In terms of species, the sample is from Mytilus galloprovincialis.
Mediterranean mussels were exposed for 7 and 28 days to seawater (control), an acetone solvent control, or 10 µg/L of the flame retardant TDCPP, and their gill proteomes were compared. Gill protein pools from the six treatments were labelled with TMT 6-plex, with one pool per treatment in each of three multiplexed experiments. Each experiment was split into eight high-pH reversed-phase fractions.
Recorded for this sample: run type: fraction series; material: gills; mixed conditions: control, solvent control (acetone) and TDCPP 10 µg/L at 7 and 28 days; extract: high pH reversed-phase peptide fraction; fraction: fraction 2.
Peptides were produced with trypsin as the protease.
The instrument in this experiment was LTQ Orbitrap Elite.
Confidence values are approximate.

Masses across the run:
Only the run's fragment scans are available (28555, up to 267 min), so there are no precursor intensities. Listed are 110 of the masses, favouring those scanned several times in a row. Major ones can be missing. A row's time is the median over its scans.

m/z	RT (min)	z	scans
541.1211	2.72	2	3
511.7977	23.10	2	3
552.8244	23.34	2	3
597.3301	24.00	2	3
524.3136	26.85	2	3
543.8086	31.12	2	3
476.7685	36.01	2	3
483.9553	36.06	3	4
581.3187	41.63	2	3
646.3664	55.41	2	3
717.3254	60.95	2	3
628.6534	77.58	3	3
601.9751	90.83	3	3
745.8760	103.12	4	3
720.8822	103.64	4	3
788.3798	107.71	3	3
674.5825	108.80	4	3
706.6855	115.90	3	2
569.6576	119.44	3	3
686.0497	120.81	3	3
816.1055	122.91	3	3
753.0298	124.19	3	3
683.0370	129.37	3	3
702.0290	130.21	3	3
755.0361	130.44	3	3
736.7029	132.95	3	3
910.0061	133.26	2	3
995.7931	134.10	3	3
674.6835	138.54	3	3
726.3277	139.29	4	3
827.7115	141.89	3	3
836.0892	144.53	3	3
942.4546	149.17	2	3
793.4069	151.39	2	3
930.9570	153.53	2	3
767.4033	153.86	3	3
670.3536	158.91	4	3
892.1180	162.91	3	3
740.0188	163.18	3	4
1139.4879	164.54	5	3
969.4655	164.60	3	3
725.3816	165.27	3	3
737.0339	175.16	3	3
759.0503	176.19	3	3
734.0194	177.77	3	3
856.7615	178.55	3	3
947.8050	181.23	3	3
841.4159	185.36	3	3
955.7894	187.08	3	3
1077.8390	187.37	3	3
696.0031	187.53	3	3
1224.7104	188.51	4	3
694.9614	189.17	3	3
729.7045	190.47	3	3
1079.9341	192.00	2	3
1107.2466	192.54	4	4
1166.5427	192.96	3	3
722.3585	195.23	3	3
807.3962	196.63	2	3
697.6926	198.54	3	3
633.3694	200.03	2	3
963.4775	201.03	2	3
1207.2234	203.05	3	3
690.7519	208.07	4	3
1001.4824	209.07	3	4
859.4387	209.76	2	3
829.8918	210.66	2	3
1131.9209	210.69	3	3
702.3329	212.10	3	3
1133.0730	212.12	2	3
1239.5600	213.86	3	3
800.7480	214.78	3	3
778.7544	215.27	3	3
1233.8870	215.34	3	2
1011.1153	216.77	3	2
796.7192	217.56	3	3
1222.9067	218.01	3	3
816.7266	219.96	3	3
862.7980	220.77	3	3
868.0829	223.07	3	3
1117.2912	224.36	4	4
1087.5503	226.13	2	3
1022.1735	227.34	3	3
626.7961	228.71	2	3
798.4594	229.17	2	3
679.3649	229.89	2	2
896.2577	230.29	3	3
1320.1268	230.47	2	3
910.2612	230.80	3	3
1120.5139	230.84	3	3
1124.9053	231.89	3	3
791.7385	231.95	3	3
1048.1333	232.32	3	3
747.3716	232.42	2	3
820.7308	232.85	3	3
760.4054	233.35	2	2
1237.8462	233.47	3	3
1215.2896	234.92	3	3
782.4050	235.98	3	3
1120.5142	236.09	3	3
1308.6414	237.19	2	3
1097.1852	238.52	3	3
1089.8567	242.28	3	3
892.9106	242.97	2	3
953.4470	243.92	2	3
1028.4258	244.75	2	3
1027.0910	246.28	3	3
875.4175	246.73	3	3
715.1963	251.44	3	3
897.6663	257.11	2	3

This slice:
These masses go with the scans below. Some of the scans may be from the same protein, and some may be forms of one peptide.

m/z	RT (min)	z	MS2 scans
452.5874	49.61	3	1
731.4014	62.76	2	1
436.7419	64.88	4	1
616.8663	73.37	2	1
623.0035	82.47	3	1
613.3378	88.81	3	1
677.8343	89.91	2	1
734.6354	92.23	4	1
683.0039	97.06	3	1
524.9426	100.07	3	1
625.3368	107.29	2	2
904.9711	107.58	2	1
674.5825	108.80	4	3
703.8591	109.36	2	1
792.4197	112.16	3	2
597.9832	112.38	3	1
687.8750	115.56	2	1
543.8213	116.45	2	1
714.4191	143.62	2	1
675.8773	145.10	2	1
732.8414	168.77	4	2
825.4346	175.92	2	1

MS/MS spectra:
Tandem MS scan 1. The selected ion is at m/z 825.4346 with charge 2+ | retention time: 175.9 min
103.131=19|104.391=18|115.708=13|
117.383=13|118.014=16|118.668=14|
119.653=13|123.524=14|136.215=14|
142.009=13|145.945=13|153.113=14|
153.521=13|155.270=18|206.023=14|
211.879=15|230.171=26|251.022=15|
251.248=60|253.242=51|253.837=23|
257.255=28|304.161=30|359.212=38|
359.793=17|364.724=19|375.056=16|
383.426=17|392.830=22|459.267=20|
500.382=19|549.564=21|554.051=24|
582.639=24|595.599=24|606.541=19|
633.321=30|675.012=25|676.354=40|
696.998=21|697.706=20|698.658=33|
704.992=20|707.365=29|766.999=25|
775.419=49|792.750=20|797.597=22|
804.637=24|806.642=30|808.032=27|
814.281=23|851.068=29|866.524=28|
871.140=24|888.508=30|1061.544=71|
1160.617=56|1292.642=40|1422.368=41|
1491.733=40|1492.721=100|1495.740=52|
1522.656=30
Explained peaks:
y2 +ER	304.161
y5 +SLE	633.321
y9	1061.544
y10 +V	1160.617
b1 +[TMT6plex]-E	359.212
b4 +MVS	676.354
b5 +V	775.419
b6 +I	888.508
tag ion	230.171
Candidate sequences:
- [TMT6plex]-EMVSVIESLEER [95%]
From: Coiled-coil domain-containing protein 170 (MGAL_10B083858, A0A8B6BSQ3)

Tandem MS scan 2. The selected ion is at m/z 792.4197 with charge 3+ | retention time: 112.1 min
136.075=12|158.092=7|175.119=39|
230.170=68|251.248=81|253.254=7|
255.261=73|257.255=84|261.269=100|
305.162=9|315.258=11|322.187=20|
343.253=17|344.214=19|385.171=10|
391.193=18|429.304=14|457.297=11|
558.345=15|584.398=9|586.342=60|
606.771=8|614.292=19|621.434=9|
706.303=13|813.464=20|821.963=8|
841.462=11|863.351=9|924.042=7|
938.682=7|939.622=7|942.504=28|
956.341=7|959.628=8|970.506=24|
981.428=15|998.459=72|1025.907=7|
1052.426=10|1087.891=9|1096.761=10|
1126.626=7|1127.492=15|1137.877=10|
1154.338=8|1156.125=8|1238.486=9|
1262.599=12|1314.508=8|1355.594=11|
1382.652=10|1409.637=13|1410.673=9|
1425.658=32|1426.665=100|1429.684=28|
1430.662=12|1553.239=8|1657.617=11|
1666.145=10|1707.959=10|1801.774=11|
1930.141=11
Explained peaks:
y1 +R	175.119
y3 +TD	391.193
y6 +EAD	706.303
b1 +[TMT6plex]-I	343.253
b3 +LQ	584.398
b5 +ND	813.464
b6 +E	942.504
b8 +AI	1126.626
y1-NH3	158.092
a1	315.258
tag ion	230.170
Candidate sequences:
- [TMT6plex]-ILQNDEAIAK[TMT6plex]DEADTDR [90%]
From: Ras-related protein Rab (MGAL_10B052880, A0A8B6FIM7)

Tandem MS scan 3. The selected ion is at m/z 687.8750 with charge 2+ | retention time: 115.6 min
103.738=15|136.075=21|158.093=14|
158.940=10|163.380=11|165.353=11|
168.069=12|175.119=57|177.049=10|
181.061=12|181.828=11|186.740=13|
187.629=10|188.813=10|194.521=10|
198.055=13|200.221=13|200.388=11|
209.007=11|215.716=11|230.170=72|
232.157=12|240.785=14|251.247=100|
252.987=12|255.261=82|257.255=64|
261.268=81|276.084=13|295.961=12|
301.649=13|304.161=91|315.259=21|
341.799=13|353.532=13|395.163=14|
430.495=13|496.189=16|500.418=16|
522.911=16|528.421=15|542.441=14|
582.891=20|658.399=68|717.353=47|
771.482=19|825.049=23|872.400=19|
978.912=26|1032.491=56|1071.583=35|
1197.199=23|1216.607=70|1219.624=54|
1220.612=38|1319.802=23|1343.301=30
Explained peaks:
y1 +R	175.119
y2 +E	304.161
y6	717.353
y9 +ISD	1032.491
b4	658.399
b5 +I	771.482
b8 +AND	1071.583
y1-NH3	158.093
a1	315.259
tag ion	230.170
Candidate sequences:
- [TMT6plex]-IISDIANDER [75%]
From: Protein FAM161A (MGAL_10B076631, A0A8B6CW84), if the peptide is right

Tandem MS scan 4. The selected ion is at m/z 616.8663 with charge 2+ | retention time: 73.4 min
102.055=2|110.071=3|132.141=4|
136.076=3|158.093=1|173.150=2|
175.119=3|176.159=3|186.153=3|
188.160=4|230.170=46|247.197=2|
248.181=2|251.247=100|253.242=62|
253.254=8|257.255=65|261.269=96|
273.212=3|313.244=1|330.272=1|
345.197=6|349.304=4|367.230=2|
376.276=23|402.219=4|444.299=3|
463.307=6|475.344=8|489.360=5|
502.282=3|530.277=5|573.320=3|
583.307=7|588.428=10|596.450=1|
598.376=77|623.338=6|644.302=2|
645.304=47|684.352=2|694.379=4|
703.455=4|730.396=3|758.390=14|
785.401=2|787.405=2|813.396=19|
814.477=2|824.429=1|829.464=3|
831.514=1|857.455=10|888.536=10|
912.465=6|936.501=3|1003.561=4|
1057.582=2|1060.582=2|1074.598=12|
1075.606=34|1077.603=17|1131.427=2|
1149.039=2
Explained peaks:
y1 +K[TMT6plex]	376.276
y2 +V	475.344
y3 +I	588.428
y4 +D	703.455
y5 +Q	831.514
y6 +G	888.536
b1 +[TMT6plex]-D	345.197
b2 +G	402.219
b3 +Q	530.277
b4 +D	645.304
b5 +I	758.390
b6 +V	857.455
a3	502.282
a5	730.396
a6	829.464
tag ion	230.170
Candidate sequences:
- [TMT6plex]-DGQDIVK[TMT6plex] [90%]
From: Receptor-interacting serine/threonine-protein kinase 5 (MGAL_10B022199, A0A8B6D3Z5)

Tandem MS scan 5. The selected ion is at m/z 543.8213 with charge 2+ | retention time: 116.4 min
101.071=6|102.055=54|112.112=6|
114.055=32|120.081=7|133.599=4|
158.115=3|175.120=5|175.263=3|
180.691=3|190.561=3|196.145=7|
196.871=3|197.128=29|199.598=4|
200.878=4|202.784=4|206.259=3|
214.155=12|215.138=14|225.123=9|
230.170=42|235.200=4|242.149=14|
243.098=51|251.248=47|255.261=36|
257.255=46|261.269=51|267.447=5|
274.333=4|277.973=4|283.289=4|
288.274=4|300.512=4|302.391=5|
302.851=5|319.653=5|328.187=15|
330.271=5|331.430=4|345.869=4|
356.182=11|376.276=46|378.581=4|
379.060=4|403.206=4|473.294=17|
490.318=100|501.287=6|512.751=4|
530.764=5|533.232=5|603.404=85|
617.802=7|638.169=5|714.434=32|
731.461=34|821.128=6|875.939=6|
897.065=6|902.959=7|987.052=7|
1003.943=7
Explained peaks:
y1 +K[TMT6plex]	376.276
y2 +N	490.318
y3 +I	603.404
y4 +Q	731.461
b1 +[Acetyl]-A	114.055
b2 +E	243.098
b3 +I	356.182
y2-NH3	473.294
y4-NH3	714.434
a3	328.187
IQ-CO internal	214.155
IQ internal	242.149
Imm-Q	101.071
Imm-E	102.055
tag ion	230.170
Candidate sequences:
- [Acetyl]-AEIQINK[TMT6plex] [90%]
From: Receptor-interacting serine/threonine-protein kinase 5 (MGAL_10B022199, A0A8B6D3Z5)

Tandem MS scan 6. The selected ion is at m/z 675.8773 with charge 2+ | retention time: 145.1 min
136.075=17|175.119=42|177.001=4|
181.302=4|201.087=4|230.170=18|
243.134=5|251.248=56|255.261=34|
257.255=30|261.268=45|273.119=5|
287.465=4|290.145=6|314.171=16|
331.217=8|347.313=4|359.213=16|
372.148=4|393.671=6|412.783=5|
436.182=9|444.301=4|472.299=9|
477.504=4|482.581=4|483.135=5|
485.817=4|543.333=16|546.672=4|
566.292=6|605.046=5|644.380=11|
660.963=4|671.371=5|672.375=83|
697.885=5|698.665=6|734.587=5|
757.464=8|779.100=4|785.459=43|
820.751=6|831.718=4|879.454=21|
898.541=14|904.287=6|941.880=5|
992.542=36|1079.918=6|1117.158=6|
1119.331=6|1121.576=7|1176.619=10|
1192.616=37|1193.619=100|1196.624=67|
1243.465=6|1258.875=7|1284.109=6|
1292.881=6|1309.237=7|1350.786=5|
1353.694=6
Explained peaks:
y1 +R	175.119
y2 +D	290.145
y4 +LY	566.292
y7 +AEI	879.454
y8 +I	992.542
b1 +[TMT6plex]-E	359.213
b2 +I	472.299
b3 +A	543.333
b4 +E	672.375
b5 +I	785.459
b6 +L	898.541
y2-NH3	273.119
y3-NH3	436.182
a1	331.217
a2	444.301
a4	644.380
a5	757.464
IAE internal	314.171
Imm-Y	136.075
tag ion	230.170
Candidate sequences:
- [TMT6plex]-EIAEILYDR [99%]
From: Shell nacre collagen-like protein 1 (A0A0K0PUP6)

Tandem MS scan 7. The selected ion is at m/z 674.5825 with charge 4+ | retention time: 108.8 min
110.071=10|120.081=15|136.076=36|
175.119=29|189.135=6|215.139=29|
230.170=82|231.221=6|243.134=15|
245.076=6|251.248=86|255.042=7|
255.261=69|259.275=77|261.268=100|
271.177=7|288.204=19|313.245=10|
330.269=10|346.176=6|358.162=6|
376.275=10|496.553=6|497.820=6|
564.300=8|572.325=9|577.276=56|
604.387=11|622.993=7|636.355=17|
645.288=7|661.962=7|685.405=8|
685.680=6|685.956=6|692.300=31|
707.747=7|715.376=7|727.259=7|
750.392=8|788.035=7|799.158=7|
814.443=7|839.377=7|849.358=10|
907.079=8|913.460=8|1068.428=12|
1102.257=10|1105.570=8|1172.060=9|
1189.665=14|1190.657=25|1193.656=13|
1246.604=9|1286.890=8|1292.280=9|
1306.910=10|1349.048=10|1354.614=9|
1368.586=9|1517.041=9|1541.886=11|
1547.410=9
Explained peaks:
y1 +R	175.119
y2 +L	288.204
y4 +C[Carbamidomethyl]E	577.276
y5 +D	692.300
y6 +F	839.377
b2 +LE	243.134
b3 +D	358.162
b9²⁺	814.443
y2-NH3	271.177
a2	215.139
DYK[TMT6plex] internal	636.355
Imm-F	120.081
Imm-Y	136.076
tag ion	230.170
Candidate sequences:
- LEDYK[TMT6plex]NYK[TMT6plex]DDNFDC[Carbamidomethyl]ELR [99%]
From: Heterogeneous nuclear ribonucleoprotein K (MGAL_10B008791, A0A8B6C7D8)

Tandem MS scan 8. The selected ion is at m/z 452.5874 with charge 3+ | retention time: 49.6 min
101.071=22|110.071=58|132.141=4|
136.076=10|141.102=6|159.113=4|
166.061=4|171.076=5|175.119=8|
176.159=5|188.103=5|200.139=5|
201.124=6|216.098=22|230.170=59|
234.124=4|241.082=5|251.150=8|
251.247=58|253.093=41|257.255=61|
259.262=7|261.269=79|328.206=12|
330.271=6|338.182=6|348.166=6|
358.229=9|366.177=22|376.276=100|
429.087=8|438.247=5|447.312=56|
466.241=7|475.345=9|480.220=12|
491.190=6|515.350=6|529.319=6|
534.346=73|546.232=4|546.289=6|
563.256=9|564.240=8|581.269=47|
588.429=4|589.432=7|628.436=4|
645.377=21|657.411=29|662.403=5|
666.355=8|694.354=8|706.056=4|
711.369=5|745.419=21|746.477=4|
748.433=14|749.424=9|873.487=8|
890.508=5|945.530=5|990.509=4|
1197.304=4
Explained peaks:
y1 +K[TMT6plex]	376.276
y2 +A	447.312
y3 +S	534.346
y4 +Q	662.403
y6 +DI	890.508
b2 +TN	216.098
b4 +IH	466.241
b5 +D	581.269
b6 +I	694.354
y4-NH3	645.377
y6-NH3	873.487
b5-H2O	563.256
b5-NH3	564.240
a2	188.103
a4	438.247
a6	666.355
IH internal	251.150
HD internal	253.093
IHD internal	366.177
NIHD internal	480.220
Imm-Q	101.071
Imm-H	110.071
tag ion	230.170
Candidate sequences:
- TNIHDIQSAK[TMT6plex] [99%]
From: Coiled-coil domain-containing protein 170 (MGAL_10B083858, A0A8B6BSQ3)

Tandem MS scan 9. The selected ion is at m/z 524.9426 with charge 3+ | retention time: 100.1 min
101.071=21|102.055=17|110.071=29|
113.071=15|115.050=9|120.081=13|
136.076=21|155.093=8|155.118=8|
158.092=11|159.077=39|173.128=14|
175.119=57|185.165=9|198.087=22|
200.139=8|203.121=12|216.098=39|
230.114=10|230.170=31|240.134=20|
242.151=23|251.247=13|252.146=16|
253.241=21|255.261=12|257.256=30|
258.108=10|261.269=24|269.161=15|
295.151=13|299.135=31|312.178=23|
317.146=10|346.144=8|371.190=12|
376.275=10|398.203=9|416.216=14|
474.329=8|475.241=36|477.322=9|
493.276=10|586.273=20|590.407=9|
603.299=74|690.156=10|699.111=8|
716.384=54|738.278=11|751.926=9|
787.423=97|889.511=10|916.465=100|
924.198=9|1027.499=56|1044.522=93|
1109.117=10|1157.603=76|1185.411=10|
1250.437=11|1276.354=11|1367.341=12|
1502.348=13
Explained peaks:
y1 +R	175.119
y2 +H	312.178
y3 +Y	475.241
y4 +Q	603.299
y5 +L	716.384
y6 +A	787.423
y7 +E	916.465
y8 +Q	1044.522
y9 +L	1157.603
b2 +TG	159.077
b3 +G	216.098
b4 +T	317.146
b5 +V	416.216
y1-NH3	158.092
y2-NH3	295.151
y4-NH3	586.273
y8-NH3	1027.499
b3-H2O	198.087
b4-H2O	299.135
b5-H2O	398.203
GG internal	115.050
QE-CO internal	230.114
LQ internal	242.151
QE internal	258.108
LQE internal	371.190
Imm-Q	101.071
Imm-E	102.055
Imm-H	110.071
Imm-Y	136.076
Candidate sequences:
- TGGTVLQEALQYHR [99%]
From: Receptor-interacting serine/threonine-protein kinase 5 (MGAL_10B022199, A0A8B6D3Z5)

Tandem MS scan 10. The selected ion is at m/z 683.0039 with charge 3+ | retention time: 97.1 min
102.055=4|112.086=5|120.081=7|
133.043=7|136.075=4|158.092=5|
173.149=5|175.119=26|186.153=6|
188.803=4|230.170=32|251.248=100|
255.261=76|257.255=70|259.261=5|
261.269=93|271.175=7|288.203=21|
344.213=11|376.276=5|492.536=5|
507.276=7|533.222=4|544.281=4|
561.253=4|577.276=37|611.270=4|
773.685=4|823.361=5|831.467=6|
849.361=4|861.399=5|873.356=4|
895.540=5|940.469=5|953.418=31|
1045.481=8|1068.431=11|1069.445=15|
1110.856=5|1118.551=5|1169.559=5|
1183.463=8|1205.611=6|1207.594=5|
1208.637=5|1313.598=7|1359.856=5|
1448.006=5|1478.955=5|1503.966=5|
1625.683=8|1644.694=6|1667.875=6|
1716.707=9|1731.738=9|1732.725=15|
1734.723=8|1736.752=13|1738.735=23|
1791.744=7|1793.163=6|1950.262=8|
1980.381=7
Against scan 7, the neutral mass is about 648.31 Da lighter. Shared peaks include scan 7's y1, y2 and y4.
Explained peaks:
y1 +R	175.119
y2 +L	288.203
y4 +C[Carbamidomethyl]E	577.276
y7 +NFD	953.418
y8 +D	1068.431
y9 +D	1183.463
b1 +[TMT6plex]-N	344.213
b2 +Y	507.276
b6	1208.637
y1-NH3	158.092
y2-NH3	271.175
Imm-E	102.055
Imm-R-NH3	112.086
Imm-F	120.081
Imm-C(cam)	133.043
Imm-Y	136.075
tag ion	230.170
Candidate sequences:
- [TMT6plex]-NYK[TMT6plex]DDNFDC[Carbamidomethyl]ELR [99%]
From: Heterogeneous nuclear ribonucleoprotein K (MGAL_10B008791, A0A8B6C7D8)

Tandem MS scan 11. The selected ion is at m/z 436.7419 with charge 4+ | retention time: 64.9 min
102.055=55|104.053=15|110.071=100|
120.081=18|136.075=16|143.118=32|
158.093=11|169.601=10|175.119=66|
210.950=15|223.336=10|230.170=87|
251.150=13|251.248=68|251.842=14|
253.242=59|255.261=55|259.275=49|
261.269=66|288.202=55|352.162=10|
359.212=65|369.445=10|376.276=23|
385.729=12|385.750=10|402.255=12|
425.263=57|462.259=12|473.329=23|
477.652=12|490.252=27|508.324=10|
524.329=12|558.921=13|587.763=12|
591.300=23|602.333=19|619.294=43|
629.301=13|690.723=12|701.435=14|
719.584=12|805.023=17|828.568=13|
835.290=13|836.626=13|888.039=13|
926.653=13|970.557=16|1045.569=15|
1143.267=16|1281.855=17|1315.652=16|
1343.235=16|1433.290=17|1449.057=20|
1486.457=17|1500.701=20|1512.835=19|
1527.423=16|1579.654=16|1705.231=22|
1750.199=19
Explained peaks:
y1 +R	175.119
y2 +I	288.202
y3 +H	425.263
y4 +V	524.329
b1 +[TMT6plex]-E	359.212
b2 +M	490.252
b3 +E	619.294
y1-NH3	158.093
a2	462.259
a3	591.300
DVH internal	352.162
EK[TMT6plex]D internal	602.333
Imm-E	102.055
Imm-M	104.053
Imm-H	110.071
tag ion	230.170
Candidate sequences:
- [TMT6plex]-EMEEK[TMT6plex]DVHIR [99%]
From: Coiled-coil domain-containing protein 170 (MGAL_10B083858, A0A8B6BSQ3)

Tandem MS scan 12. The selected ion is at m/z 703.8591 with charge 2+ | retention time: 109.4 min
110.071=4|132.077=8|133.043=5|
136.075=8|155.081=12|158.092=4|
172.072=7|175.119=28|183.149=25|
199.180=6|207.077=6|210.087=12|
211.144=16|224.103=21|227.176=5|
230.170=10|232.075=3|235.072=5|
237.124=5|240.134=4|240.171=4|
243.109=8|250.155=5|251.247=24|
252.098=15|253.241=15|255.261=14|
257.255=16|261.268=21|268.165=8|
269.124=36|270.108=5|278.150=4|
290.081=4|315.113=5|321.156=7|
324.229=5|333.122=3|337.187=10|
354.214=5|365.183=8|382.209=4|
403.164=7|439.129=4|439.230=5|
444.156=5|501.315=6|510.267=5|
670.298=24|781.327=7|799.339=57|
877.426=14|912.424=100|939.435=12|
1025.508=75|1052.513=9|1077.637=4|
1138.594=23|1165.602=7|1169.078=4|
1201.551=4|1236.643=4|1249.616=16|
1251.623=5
Explained peaks:
y1 +R	175.119
y3 +TY	439.230
y4 +A	510.267
y5 +C[Carbamidomethyl]	670.298
y6 +E	799.339
y7 +I	912.424
y8 +L	1025.508
y9 +L	1138.594
b2 +NG	172.072
b3 +P	269.124
b4 +L	382.209
y1-NH3	158.092
y2-NH3	321.156
y6-H2O	781.327
b3-NH3	252.098
b4-NH3	365.183
b10-NH3	1052.513
a4	354.214
GP internal	155.081
PL-CO internal	183.149
LL-CO internal	199.180
PL internal	211.144
LL internal	227.176
C[Carbamidomethyl]A internal	232.075
GPL internal	268.165
EC[Carbamidomethyl] internal	290.081
C[Carbamidomethyl]AT-H2O internal	315.113
PLL internal	324.229
C[Carbamidomethyl]AT internal	333.122
IEC[Carbamidomethyl] internal	403.164
Imm-C(cam)	133.043
Imm-Y	136.075
Candidate sequences:
- NGPLLIEC[Carbamidomethyl]ATYR [99%]
From: Pyruvate dehydrogenase E1 component subunit alpha (MGAL_10B090288, A0A8B6BVX9)

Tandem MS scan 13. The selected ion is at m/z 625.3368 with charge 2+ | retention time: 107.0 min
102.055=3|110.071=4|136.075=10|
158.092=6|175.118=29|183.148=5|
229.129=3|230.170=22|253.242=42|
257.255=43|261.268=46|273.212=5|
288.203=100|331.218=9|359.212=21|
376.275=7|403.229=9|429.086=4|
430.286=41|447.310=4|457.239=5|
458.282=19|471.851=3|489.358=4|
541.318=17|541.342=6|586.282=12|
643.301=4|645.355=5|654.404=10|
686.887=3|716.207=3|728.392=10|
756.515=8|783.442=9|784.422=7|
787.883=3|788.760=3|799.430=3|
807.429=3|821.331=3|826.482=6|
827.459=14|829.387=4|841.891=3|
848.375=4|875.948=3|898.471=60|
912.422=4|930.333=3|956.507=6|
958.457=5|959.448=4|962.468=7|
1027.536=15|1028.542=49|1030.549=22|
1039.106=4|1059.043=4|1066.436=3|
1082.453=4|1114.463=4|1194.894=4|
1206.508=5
Explained peaks:
y1 +R	175.118
y2 +L	288.203
y3 +D	403.229
y5 +LE	645.355
b1 +[TMT6plex]-E	359.212
b2 +V	458.282
b6	962.468
y1-NH3	158.092
y6-CH4SO	728.392
y7-CH4SO	827.459
b3-CH4SO	541.318
b4-CH4SO	654.404
b5-CH4SO	783.442
b6-CH4SO	898.471
a1	331.218
a2	430.286
Imm-E	102.055
tag ion	230.170
Candidate sequences:
- [TMT6plex]-EVM[Oxidation]LEDLR [99%]
From: EF-hand domain-containing protein (MGAL_10B074860, A0A8B6GHU1)

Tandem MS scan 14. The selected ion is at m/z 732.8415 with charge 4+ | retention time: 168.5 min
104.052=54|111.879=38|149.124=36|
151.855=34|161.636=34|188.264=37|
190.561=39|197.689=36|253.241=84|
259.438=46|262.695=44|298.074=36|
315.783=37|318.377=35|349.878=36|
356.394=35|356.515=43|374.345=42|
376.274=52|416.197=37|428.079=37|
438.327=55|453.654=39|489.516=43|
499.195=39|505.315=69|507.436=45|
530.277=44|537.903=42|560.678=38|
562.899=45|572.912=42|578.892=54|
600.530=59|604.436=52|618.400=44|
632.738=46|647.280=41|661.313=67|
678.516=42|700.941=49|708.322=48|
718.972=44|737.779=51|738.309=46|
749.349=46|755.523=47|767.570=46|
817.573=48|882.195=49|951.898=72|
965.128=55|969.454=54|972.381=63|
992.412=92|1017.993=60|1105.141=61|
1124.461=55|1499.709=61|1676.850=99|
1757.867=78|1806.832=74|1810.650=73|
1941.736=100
Explained peaks:
y1 +K[TMT6plex]	376.274
y2 +E	505.315
y3 +L	618.400
b3 +[TMT6plex]-NAD	530.277
b4 +M	661.313
b7 +SED	992.412
Imm-M	104.052
Candidate sequences:
- [TMT6plex]-NADMSEDMQQDAVDC[Carbamidomethyl]ATQALEK[TMT6plex] [90%]
From: Dynein light chain (AM593_10804, A0A409V788)

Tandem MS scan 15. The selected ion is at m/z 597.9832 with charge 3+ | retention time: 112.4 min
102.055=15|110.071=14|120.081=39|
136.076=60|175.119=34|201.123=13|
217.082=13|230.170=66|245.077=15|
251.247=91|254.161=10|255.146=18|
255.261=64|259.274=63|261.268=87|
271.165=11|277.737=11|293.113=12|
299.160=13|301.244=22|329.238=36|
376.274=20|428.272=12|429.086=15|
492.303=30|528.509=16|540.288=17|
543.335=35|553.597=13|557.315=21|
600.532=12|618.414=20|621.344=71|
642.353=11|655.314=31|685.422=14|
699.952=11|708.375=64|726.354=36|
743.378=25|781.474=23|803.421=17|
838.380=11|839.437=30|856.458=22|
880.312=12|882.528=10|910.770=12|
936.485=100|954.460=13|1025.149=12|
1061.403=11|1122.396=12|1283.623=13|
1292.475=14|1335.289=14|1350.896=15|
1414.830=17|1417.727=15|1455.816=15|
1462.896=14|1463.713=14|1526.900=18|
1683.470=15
Explained peaks:
y1 +R	175.119
y3 +RP	428.272
y4 +E	557.315
y6 +AD	743.378
y7 +L	856.458
y12	1463.713
b1 +[TMT6plex]-V	329.238
b2 +Y	492.303
b3 +E	621.344
b4 +S	708.375
b6 +LD	936.485
y2-H2O	254.161
y2-NH3	255.146
y4-NH3	540.288
y5-NH3	655.314
y6-NH3	726.354
y7-NH3	839.437
y8-NH3	954.460
y11-NH3	1283.623
a1	301.244
SL internal	201.123
ES internal	217.082
DE internal	245.077
YE internal	293.113
Imm-E	102.055
Imm-Y	136.076
tag ion	230.170
Candidate sequences:
- [TMT6plex]-VYESLDLADERPR [90%]
From: Cilia- and flagella-associated protein 54 (MGAL_10B075057, A0A8B6BSB9)

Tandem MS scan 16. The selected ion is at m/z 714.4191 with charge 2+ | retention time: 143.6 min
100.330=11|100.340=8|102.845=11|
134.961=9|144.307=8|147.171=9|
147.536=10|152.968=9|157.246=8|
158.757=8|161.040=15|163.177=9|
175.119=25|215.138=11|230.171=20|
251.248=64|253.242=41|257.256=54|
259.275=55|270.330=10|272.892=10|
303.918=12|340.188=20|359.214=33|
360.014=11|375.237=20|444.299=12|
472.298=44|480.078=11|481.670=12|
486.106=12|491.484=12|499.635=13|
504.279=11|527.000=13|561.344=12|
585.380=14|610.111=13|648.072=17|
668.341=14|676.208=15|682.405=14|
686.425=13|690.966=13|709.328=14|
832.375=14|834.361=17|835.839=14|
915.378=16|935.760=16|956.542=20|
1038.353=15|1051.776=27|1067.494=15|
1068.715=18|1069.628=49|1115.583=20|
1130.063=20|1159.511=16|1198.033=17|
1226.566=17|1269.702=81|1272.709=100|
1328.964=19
Explained peaks:
y1 +R	175.119
y3 +IS	375.237
y4 +E	504.279
y8	956.542
y9 +L	1069.628
b1 +[TMT6plex]-E	359.214
b2 +L	472.298
b3 +I	585.380
a2	444.299
tag ion	230.171
Candidate sequences:
- [TMT6plex]-ELIEPLEISR [98%]
From: Novel STAND NTPase 3 domain-containing protein (MGAL_10B011578, A0A8B6DXU5)

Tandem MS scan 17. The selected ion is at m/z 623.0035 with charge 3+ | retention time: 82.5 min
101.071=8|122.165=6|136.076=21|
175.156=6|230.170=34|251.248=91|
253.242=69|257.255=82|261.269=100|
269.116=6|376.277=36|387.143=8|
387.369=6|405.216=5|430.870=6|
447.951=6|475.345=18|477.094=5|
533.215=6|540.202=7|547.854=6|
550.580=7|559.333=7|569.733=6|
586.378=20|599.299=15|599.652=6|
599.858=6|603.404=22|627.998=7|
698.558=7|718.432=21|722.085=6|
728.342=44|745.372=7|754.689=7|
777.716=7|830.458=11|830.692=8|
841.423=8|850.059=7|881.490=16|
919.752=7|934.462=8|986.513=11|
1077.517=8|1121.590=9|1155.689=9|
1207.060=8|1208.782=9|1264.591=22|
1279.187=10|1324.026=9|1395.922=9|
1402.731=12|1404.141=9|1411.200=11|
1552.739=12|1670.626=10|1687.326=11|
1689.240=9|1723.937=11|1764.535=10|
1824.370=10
Explained peaks:
y1 +K[TMT6plex]	376.277
y2 +V	475.345
y3 +Q	603.404
y4 +D	718.432
y5 +Y	881.490
b4	745.372
b6 +LQ	986.513
y3-NH3	586.378
b3-NH3	599.299
b4-NH3	728.342
b5-NH3	841.423
LQY internal	405.216
Imm-Q	101.071
Imm-Y	136.076
tag ion	230.170
Candidate sequences:
- [TMT6plex]-DRDELQYDQVK[TMT6plex] [99%]
From: Novel STAND NTPase 3 domain-containing protein (MGAL_10B011578, A0A8B6DXU5)

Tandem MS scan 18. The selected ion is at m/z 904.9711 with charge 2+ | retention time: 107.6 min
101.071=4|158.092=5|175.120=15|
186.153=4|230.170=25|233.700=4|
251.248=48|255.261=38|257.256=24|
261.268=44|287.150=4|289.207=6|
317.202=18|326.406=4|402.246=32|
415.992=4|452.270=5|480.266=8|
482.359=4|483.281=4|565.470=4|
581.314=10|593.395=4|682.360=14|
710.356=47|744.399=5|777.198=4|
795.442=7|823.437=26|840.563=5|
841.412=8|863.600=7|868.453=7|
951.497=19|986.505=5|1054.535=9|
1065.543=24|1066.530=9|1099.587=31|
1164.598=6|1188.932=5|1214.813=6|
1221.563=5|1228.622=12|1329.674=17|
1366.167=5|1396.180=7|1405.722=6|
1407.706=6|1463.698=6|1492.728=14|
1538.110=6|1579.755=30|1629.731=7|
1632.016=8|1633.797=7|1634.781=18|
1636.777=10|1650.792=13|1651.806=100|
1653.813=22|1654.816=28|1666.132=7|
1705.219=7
Explained peaks:
y1 +R	175.120
y3 +QV	402.246
y6 +VQD	744.399
y8 +QN	986.505
y9 +L	1099.587
y10 +E	1228.622
y11 +T	1329.674
y12 +Y	1492.728
b1 +[TMT6plex]-S	317.202
b2 +Y	480.266
b3 +T	581.314
b4 +E	710.356
b5 +L	823.437
b6 +Q	951.497
b7 +N	1065.543
b8 +V	1164.598
b10 +QD	1407.706
y1-NH3	158.092
y7-NH3	841.412
a1	289.207
a2	452.270
a4	682.360
a5	795.442
Imm-Q	101.071
tag ion	230.170
Candidate sequences:
- [TMT6plex]-SYTELQNVQDQVR [99%]
From: Coiled-coil domain-containing protein 170 (MGAL_10B083858, A0A8B6BSQ3)

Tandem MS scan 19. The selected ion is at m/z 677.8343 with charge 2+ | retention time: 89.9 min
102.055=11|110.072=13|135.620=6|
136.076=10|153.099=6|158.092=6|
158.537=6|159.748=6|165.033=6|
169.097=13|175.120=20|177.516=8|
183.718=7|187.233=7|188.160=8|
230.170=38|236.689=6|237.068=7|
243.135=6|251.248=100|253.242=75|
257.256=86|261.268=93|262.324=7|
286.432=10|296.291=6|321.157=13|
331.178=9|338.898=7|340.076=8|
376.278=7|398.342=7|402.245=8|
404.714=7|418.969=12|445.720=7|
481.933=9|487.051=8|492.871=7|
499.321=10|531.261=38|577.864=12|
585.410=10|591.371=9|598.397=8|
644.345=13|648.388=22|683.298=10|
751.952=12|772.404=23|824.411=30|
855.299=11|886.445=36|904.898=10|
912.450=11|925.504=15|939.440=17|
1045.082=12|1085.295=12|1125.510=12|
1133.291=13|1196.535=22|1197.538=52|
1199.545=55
Explained peaks:
y1 +R	175.120
y6	824.411
y7 +D	939.440
b3 +[TMT6plex]-GED	531.261
b4 +L	644.345
b5 +Q	772.404
b6 +N	886.445
y1-NH3	158.092
y2-NH3	321.157
Imm-E	102.055
Imm-Y	136.076
tag ion	230.170
Candidate sequences:
- [TMT6plex]-GEDLQNMYR [95%]
From: Leucine-rich repeat-containing protein 16 (MGAL_10B003826, A0A8B6BI30)

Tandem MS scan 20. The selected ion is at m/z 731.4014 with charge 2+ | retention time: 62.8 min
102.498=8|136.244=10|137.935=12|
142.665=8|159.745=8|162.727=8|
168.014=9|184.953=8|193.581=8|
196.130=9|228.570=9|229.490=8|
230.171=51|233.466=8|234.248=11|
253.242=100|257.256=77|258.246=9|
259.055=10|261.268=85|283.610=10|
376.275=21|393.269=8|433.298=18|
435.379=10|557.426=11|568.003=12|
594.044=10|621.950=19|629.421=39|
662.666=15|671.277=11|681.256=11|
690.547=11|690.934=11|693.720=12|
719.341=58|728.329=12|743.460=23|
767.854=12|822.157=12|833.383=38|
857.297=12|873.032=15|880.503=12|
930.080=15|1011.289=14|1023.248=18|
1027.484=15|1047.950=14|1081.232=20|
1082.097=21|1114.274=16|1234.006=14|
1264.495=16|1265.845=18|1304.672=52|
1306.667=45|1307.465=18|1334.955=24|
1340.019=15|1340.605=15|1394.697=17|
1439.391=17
Explained peaks:
y1 +K[TMT6plex]	376.275
y2 +G	433.298
y4 +PV	629.421
y5 +N	743.460
b5	719.341
b6 +N	833.383
tag ion	230.171
Candidate sequences:
- [TMT6plex]-STGEDNPVGK[TMT6plex] [90%]
From: Leucine-rich repeat-containing protein 16 (MGAL_10B003826, A0A8B6BI30)

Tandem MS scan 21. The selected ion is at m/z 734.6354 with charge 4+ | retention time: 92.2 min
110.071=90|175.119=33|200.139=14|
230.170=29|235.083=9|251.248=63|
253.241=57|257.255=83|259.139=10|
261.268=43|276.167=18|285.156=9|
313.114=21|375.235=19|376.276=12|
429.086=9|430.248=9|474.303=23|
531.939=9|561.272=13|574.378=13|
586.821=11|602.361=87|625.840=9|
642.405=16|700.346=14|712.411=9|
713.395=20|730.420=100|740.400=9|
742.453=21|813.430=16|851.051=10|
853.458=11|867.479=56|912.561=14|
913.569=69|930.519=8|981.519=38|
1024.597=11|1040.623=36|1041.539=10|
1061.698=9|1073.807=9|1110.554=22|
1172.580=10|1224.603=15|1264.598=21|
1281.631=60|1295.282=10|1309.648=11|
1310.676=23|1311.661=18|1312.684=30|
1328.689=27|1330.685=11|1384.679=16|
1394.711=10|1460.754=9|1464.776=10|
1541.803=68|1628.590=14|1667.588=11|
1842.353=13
Explained peaks:
y1 +R	175.119
y2 +T	276.167
y3 +V	375.235
y4 +V	474.303
y5 +Q	602.361
y6 +Q	730.420
y7 +H	867.479
y8 +N	981.519
y10 +NE	1224.603
y11 +G	1281.631
y12 +I	1394.711
b3 +[TMT6plex]-ESD	561.272
b10	1328.689
b12 +VN	1541.803
b22²⁺	1330.685
y2-NH3	259.139
y6-H2O	712.411
y6-NH3	713.395
y11-NH3	1264.598
b4-NH3	700.346
b5-NH3	813.430
b7-NH3	1041.539
NIG internal	285.156
Imm-H	110.071
tag ion	230.170
Candidate sequences:
- [TMT6plex]-ESDRIVEVNGVNIGNENHQQVVTR [99%]
From: Na(+)/H(+) exchange regulatory cofactor NHE-RF1 (MGAL_10B090183, A0A8B6EU84)

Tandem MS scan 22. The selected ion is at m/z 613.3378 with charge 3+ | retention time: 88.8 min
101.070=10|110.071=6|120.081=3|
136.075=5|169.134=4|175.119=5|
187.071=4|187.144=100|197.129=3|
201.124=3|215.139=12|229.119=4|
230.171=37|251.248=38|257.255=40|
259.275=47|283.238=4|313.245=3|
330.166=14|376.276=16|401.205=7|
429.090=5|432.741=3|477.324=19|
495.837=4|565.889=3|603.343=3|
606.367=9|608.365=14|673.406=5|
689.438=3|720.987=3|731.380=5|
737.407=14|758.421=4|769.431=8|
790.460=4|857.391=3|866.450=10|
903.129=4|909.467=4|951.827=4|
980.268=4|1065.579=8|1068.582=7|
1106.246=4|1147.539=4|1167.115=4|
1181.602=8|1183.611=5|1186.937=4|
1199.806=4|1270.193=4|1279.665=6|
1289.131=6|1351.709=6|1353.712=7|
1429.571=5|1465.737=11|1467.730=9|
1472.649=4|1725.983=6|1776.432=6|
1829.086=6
Explained peaks:
y1 +K[TMT6plex]	376.276
y2 +T	477.324
y3 +M	608.365
y4 +E	737.407
y5 +E	866.450
b2 +TL	215.139
b3 +D	330.166
b4 +A	401.205
b2-H2O	197.129
a2	187.144
DK[TMT6plex]EE internal	731.380
tag ion	230.171
Candidate sequences:
- TLDAVDK[TMT6plex]EEMTK[TMT6plex] [99%]
From: Receptor-interacting serine/threonine-protein kinase 5 (MGAL_10B022199, A0A8B6D3Z5)

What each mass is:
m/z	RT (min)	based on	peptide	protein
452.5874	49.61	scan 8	TNIHDIQSAK[TMT6plex]	Coiled-coil domain-containing protein 170 (A0A8B6BSQ3)
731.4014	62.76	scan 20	[TMT6plex]-STGEDNPVGK[TMT6plex]	Leucine-rich repeat-containing protein 16 (A0A8B6BI30)
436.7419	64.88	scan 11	[TMT6plex]-EMEEK[TMT6plex]DVHIR	Coiled-coil domain-containing protein 170 (A0A8B6BSQ3)
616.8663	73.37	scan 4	[TMT6plex]-DGQDIVK[TMT6plex]	Receptor-interacting serine/threonine-protein kinase 5 (A0A8B6D3Z5)
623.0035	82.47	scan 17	[TMT6plex]-DRDELQYDQVK[TMT6plex]	Novel STAND NTPase 3 domain-containing protein (A0A8B6DXU5)
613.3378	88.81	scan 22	TLDAVDK[TMT6plex]EEMTK[TMT6plex]	Receptor-interacting serine/threonine-protein kinase 5 (A0A8B6D3Z5)
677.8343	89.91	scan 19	[TMT6plex]-GEDLQNMYR	Leucine-rich repeat-containing protein 16 (A0A8B6BI30)
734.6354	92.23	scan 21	[TMT6plex]-ESDRIVEVNGVNIGNENHQQVVTR	Na(+)/H(+) exchange regulatory cofactor NHE-RF1 (A0A8B6EU84)
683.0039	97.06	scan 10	[TMT6plex]-NYK[TMT6plex]DDNFDC[Carbamidomethyl]ELR	Heterogeneous nuclear ribonucleoprotein K (A0A8B6C7D8)
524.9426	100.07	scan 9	TGGTVLQEALQYHR	Receptor-interacting serine/threonine-protein kinase 5 (A0A8B6D3Z5)
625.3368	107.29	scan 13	[TMT6plex]-EVM[Oxidation]LEDLR	EF-hand domain-containing protein (A0A8B6GHU1)
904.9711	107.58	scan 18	[TMT6plex]-SYTELQNVQDQVR	Coiled-coil domain-containing protein 170 (A0A8B6BSQ3)
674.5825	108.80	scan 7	LEDYK[TMT6plex]NYK[TMT6plex]DDNFDC[Carbamidomethyl]ELR	Heterogeneous nuclear ribonucleoprotein K (A0A8B6C7D8)
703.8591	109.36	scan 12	NGPLLIEC[Carbamidomethyl]ATYR	Pyruvate dehydrogenase E1 component subunit alpha (A0A8B6BVX9)
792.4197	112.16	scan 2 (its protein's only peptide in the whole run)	[TMT6plex]-ILQNDEAIAK[TMT6plex]DEADTDR	Ras-related protein Rab (A0A8B6FIM7) (rests on one peptide)
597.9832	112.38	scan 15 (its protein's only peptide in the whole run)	[TMT6plex]-VYESLDLADERPR	Cilia- and flagella-associated protein 54 (A0A8B6BSB9) (rests on one peptide)
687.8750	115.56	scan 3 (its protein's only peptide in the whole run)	[TMT6plex]-IISDIANDER (uncertain)	Protein FAM161A (A0A8B6CW84), if the peptide is right (rests on one peptide)
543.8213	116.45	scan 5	[Acetyl]-AEIQINK[TMT6plex]	Receptor-interacting serine/threonine-protein kinase 5 (A0A8B6D3Z5)
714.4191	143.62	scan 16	[TMT6plex]-ELIEPLEISR	Novel STAND NTPase 3 domain-containing protein (A0A8B6DXU5)
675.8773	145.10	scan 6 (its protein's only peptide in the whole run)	[TMT6plex]-EIAEILYDR	Shell nacre collagen-like protein 1 (A0A0K0PUP6) (rests on one peptide)
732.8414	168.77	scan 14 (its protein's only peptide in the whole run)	[TMT6plex]-NADMSEDMQQDAVDC[Carbamidomethyl]ATQALEK[TMT6plex]	Dynein light chain (A0A409V788) (rests on one peptide)
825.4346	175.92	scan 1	[TMT6plex]-EMVSVIESLEER	Coiled-coil domain-containing protein 170 (A0A8B6BSQ3)

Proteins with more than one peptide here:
- Scans 1, 8, 11 and 18: 4 peptides of Coiled-coil domain-containing protein 170 (MGAL_10B083858, A0A8B6BSQ3). These scans cover residues 83-95, 172-181, 415-424 and 466-477 of its 861 residues.
- Scans 4, 5, 9 and 22: 4 peptides of Receptor-interacting serine/threonine-protein kinase 5 (MGAL_10B022199, A0A8B6D3Z5). These scans cover residues 2-8, 62-75, 396-407 and 836-842 of its 965 residues.
- Scans 7 and 10: 2 peptides of Heterogeneous nuclear ribonucleoprotein K (MGAL_10B008791, A0A8B6C7D8). These scans cover residues 99-115 of its 491 residues.
- Scans 16 and 17: 2 peptides of Novel STAND NTPase 3 domain-containing protein (MGAL_10B011578, A0A8B6DXU5). These scans cover residues 337-347 and 426-435 of its 962 residues.
- Scans 19 and 20: 2 peptides of Leucine-rich repeat-containing protein 16 (MGAL_10B003826, A0A8B6BI30). These scans cover residues 364-372 and 757-766 of its 1522 residues.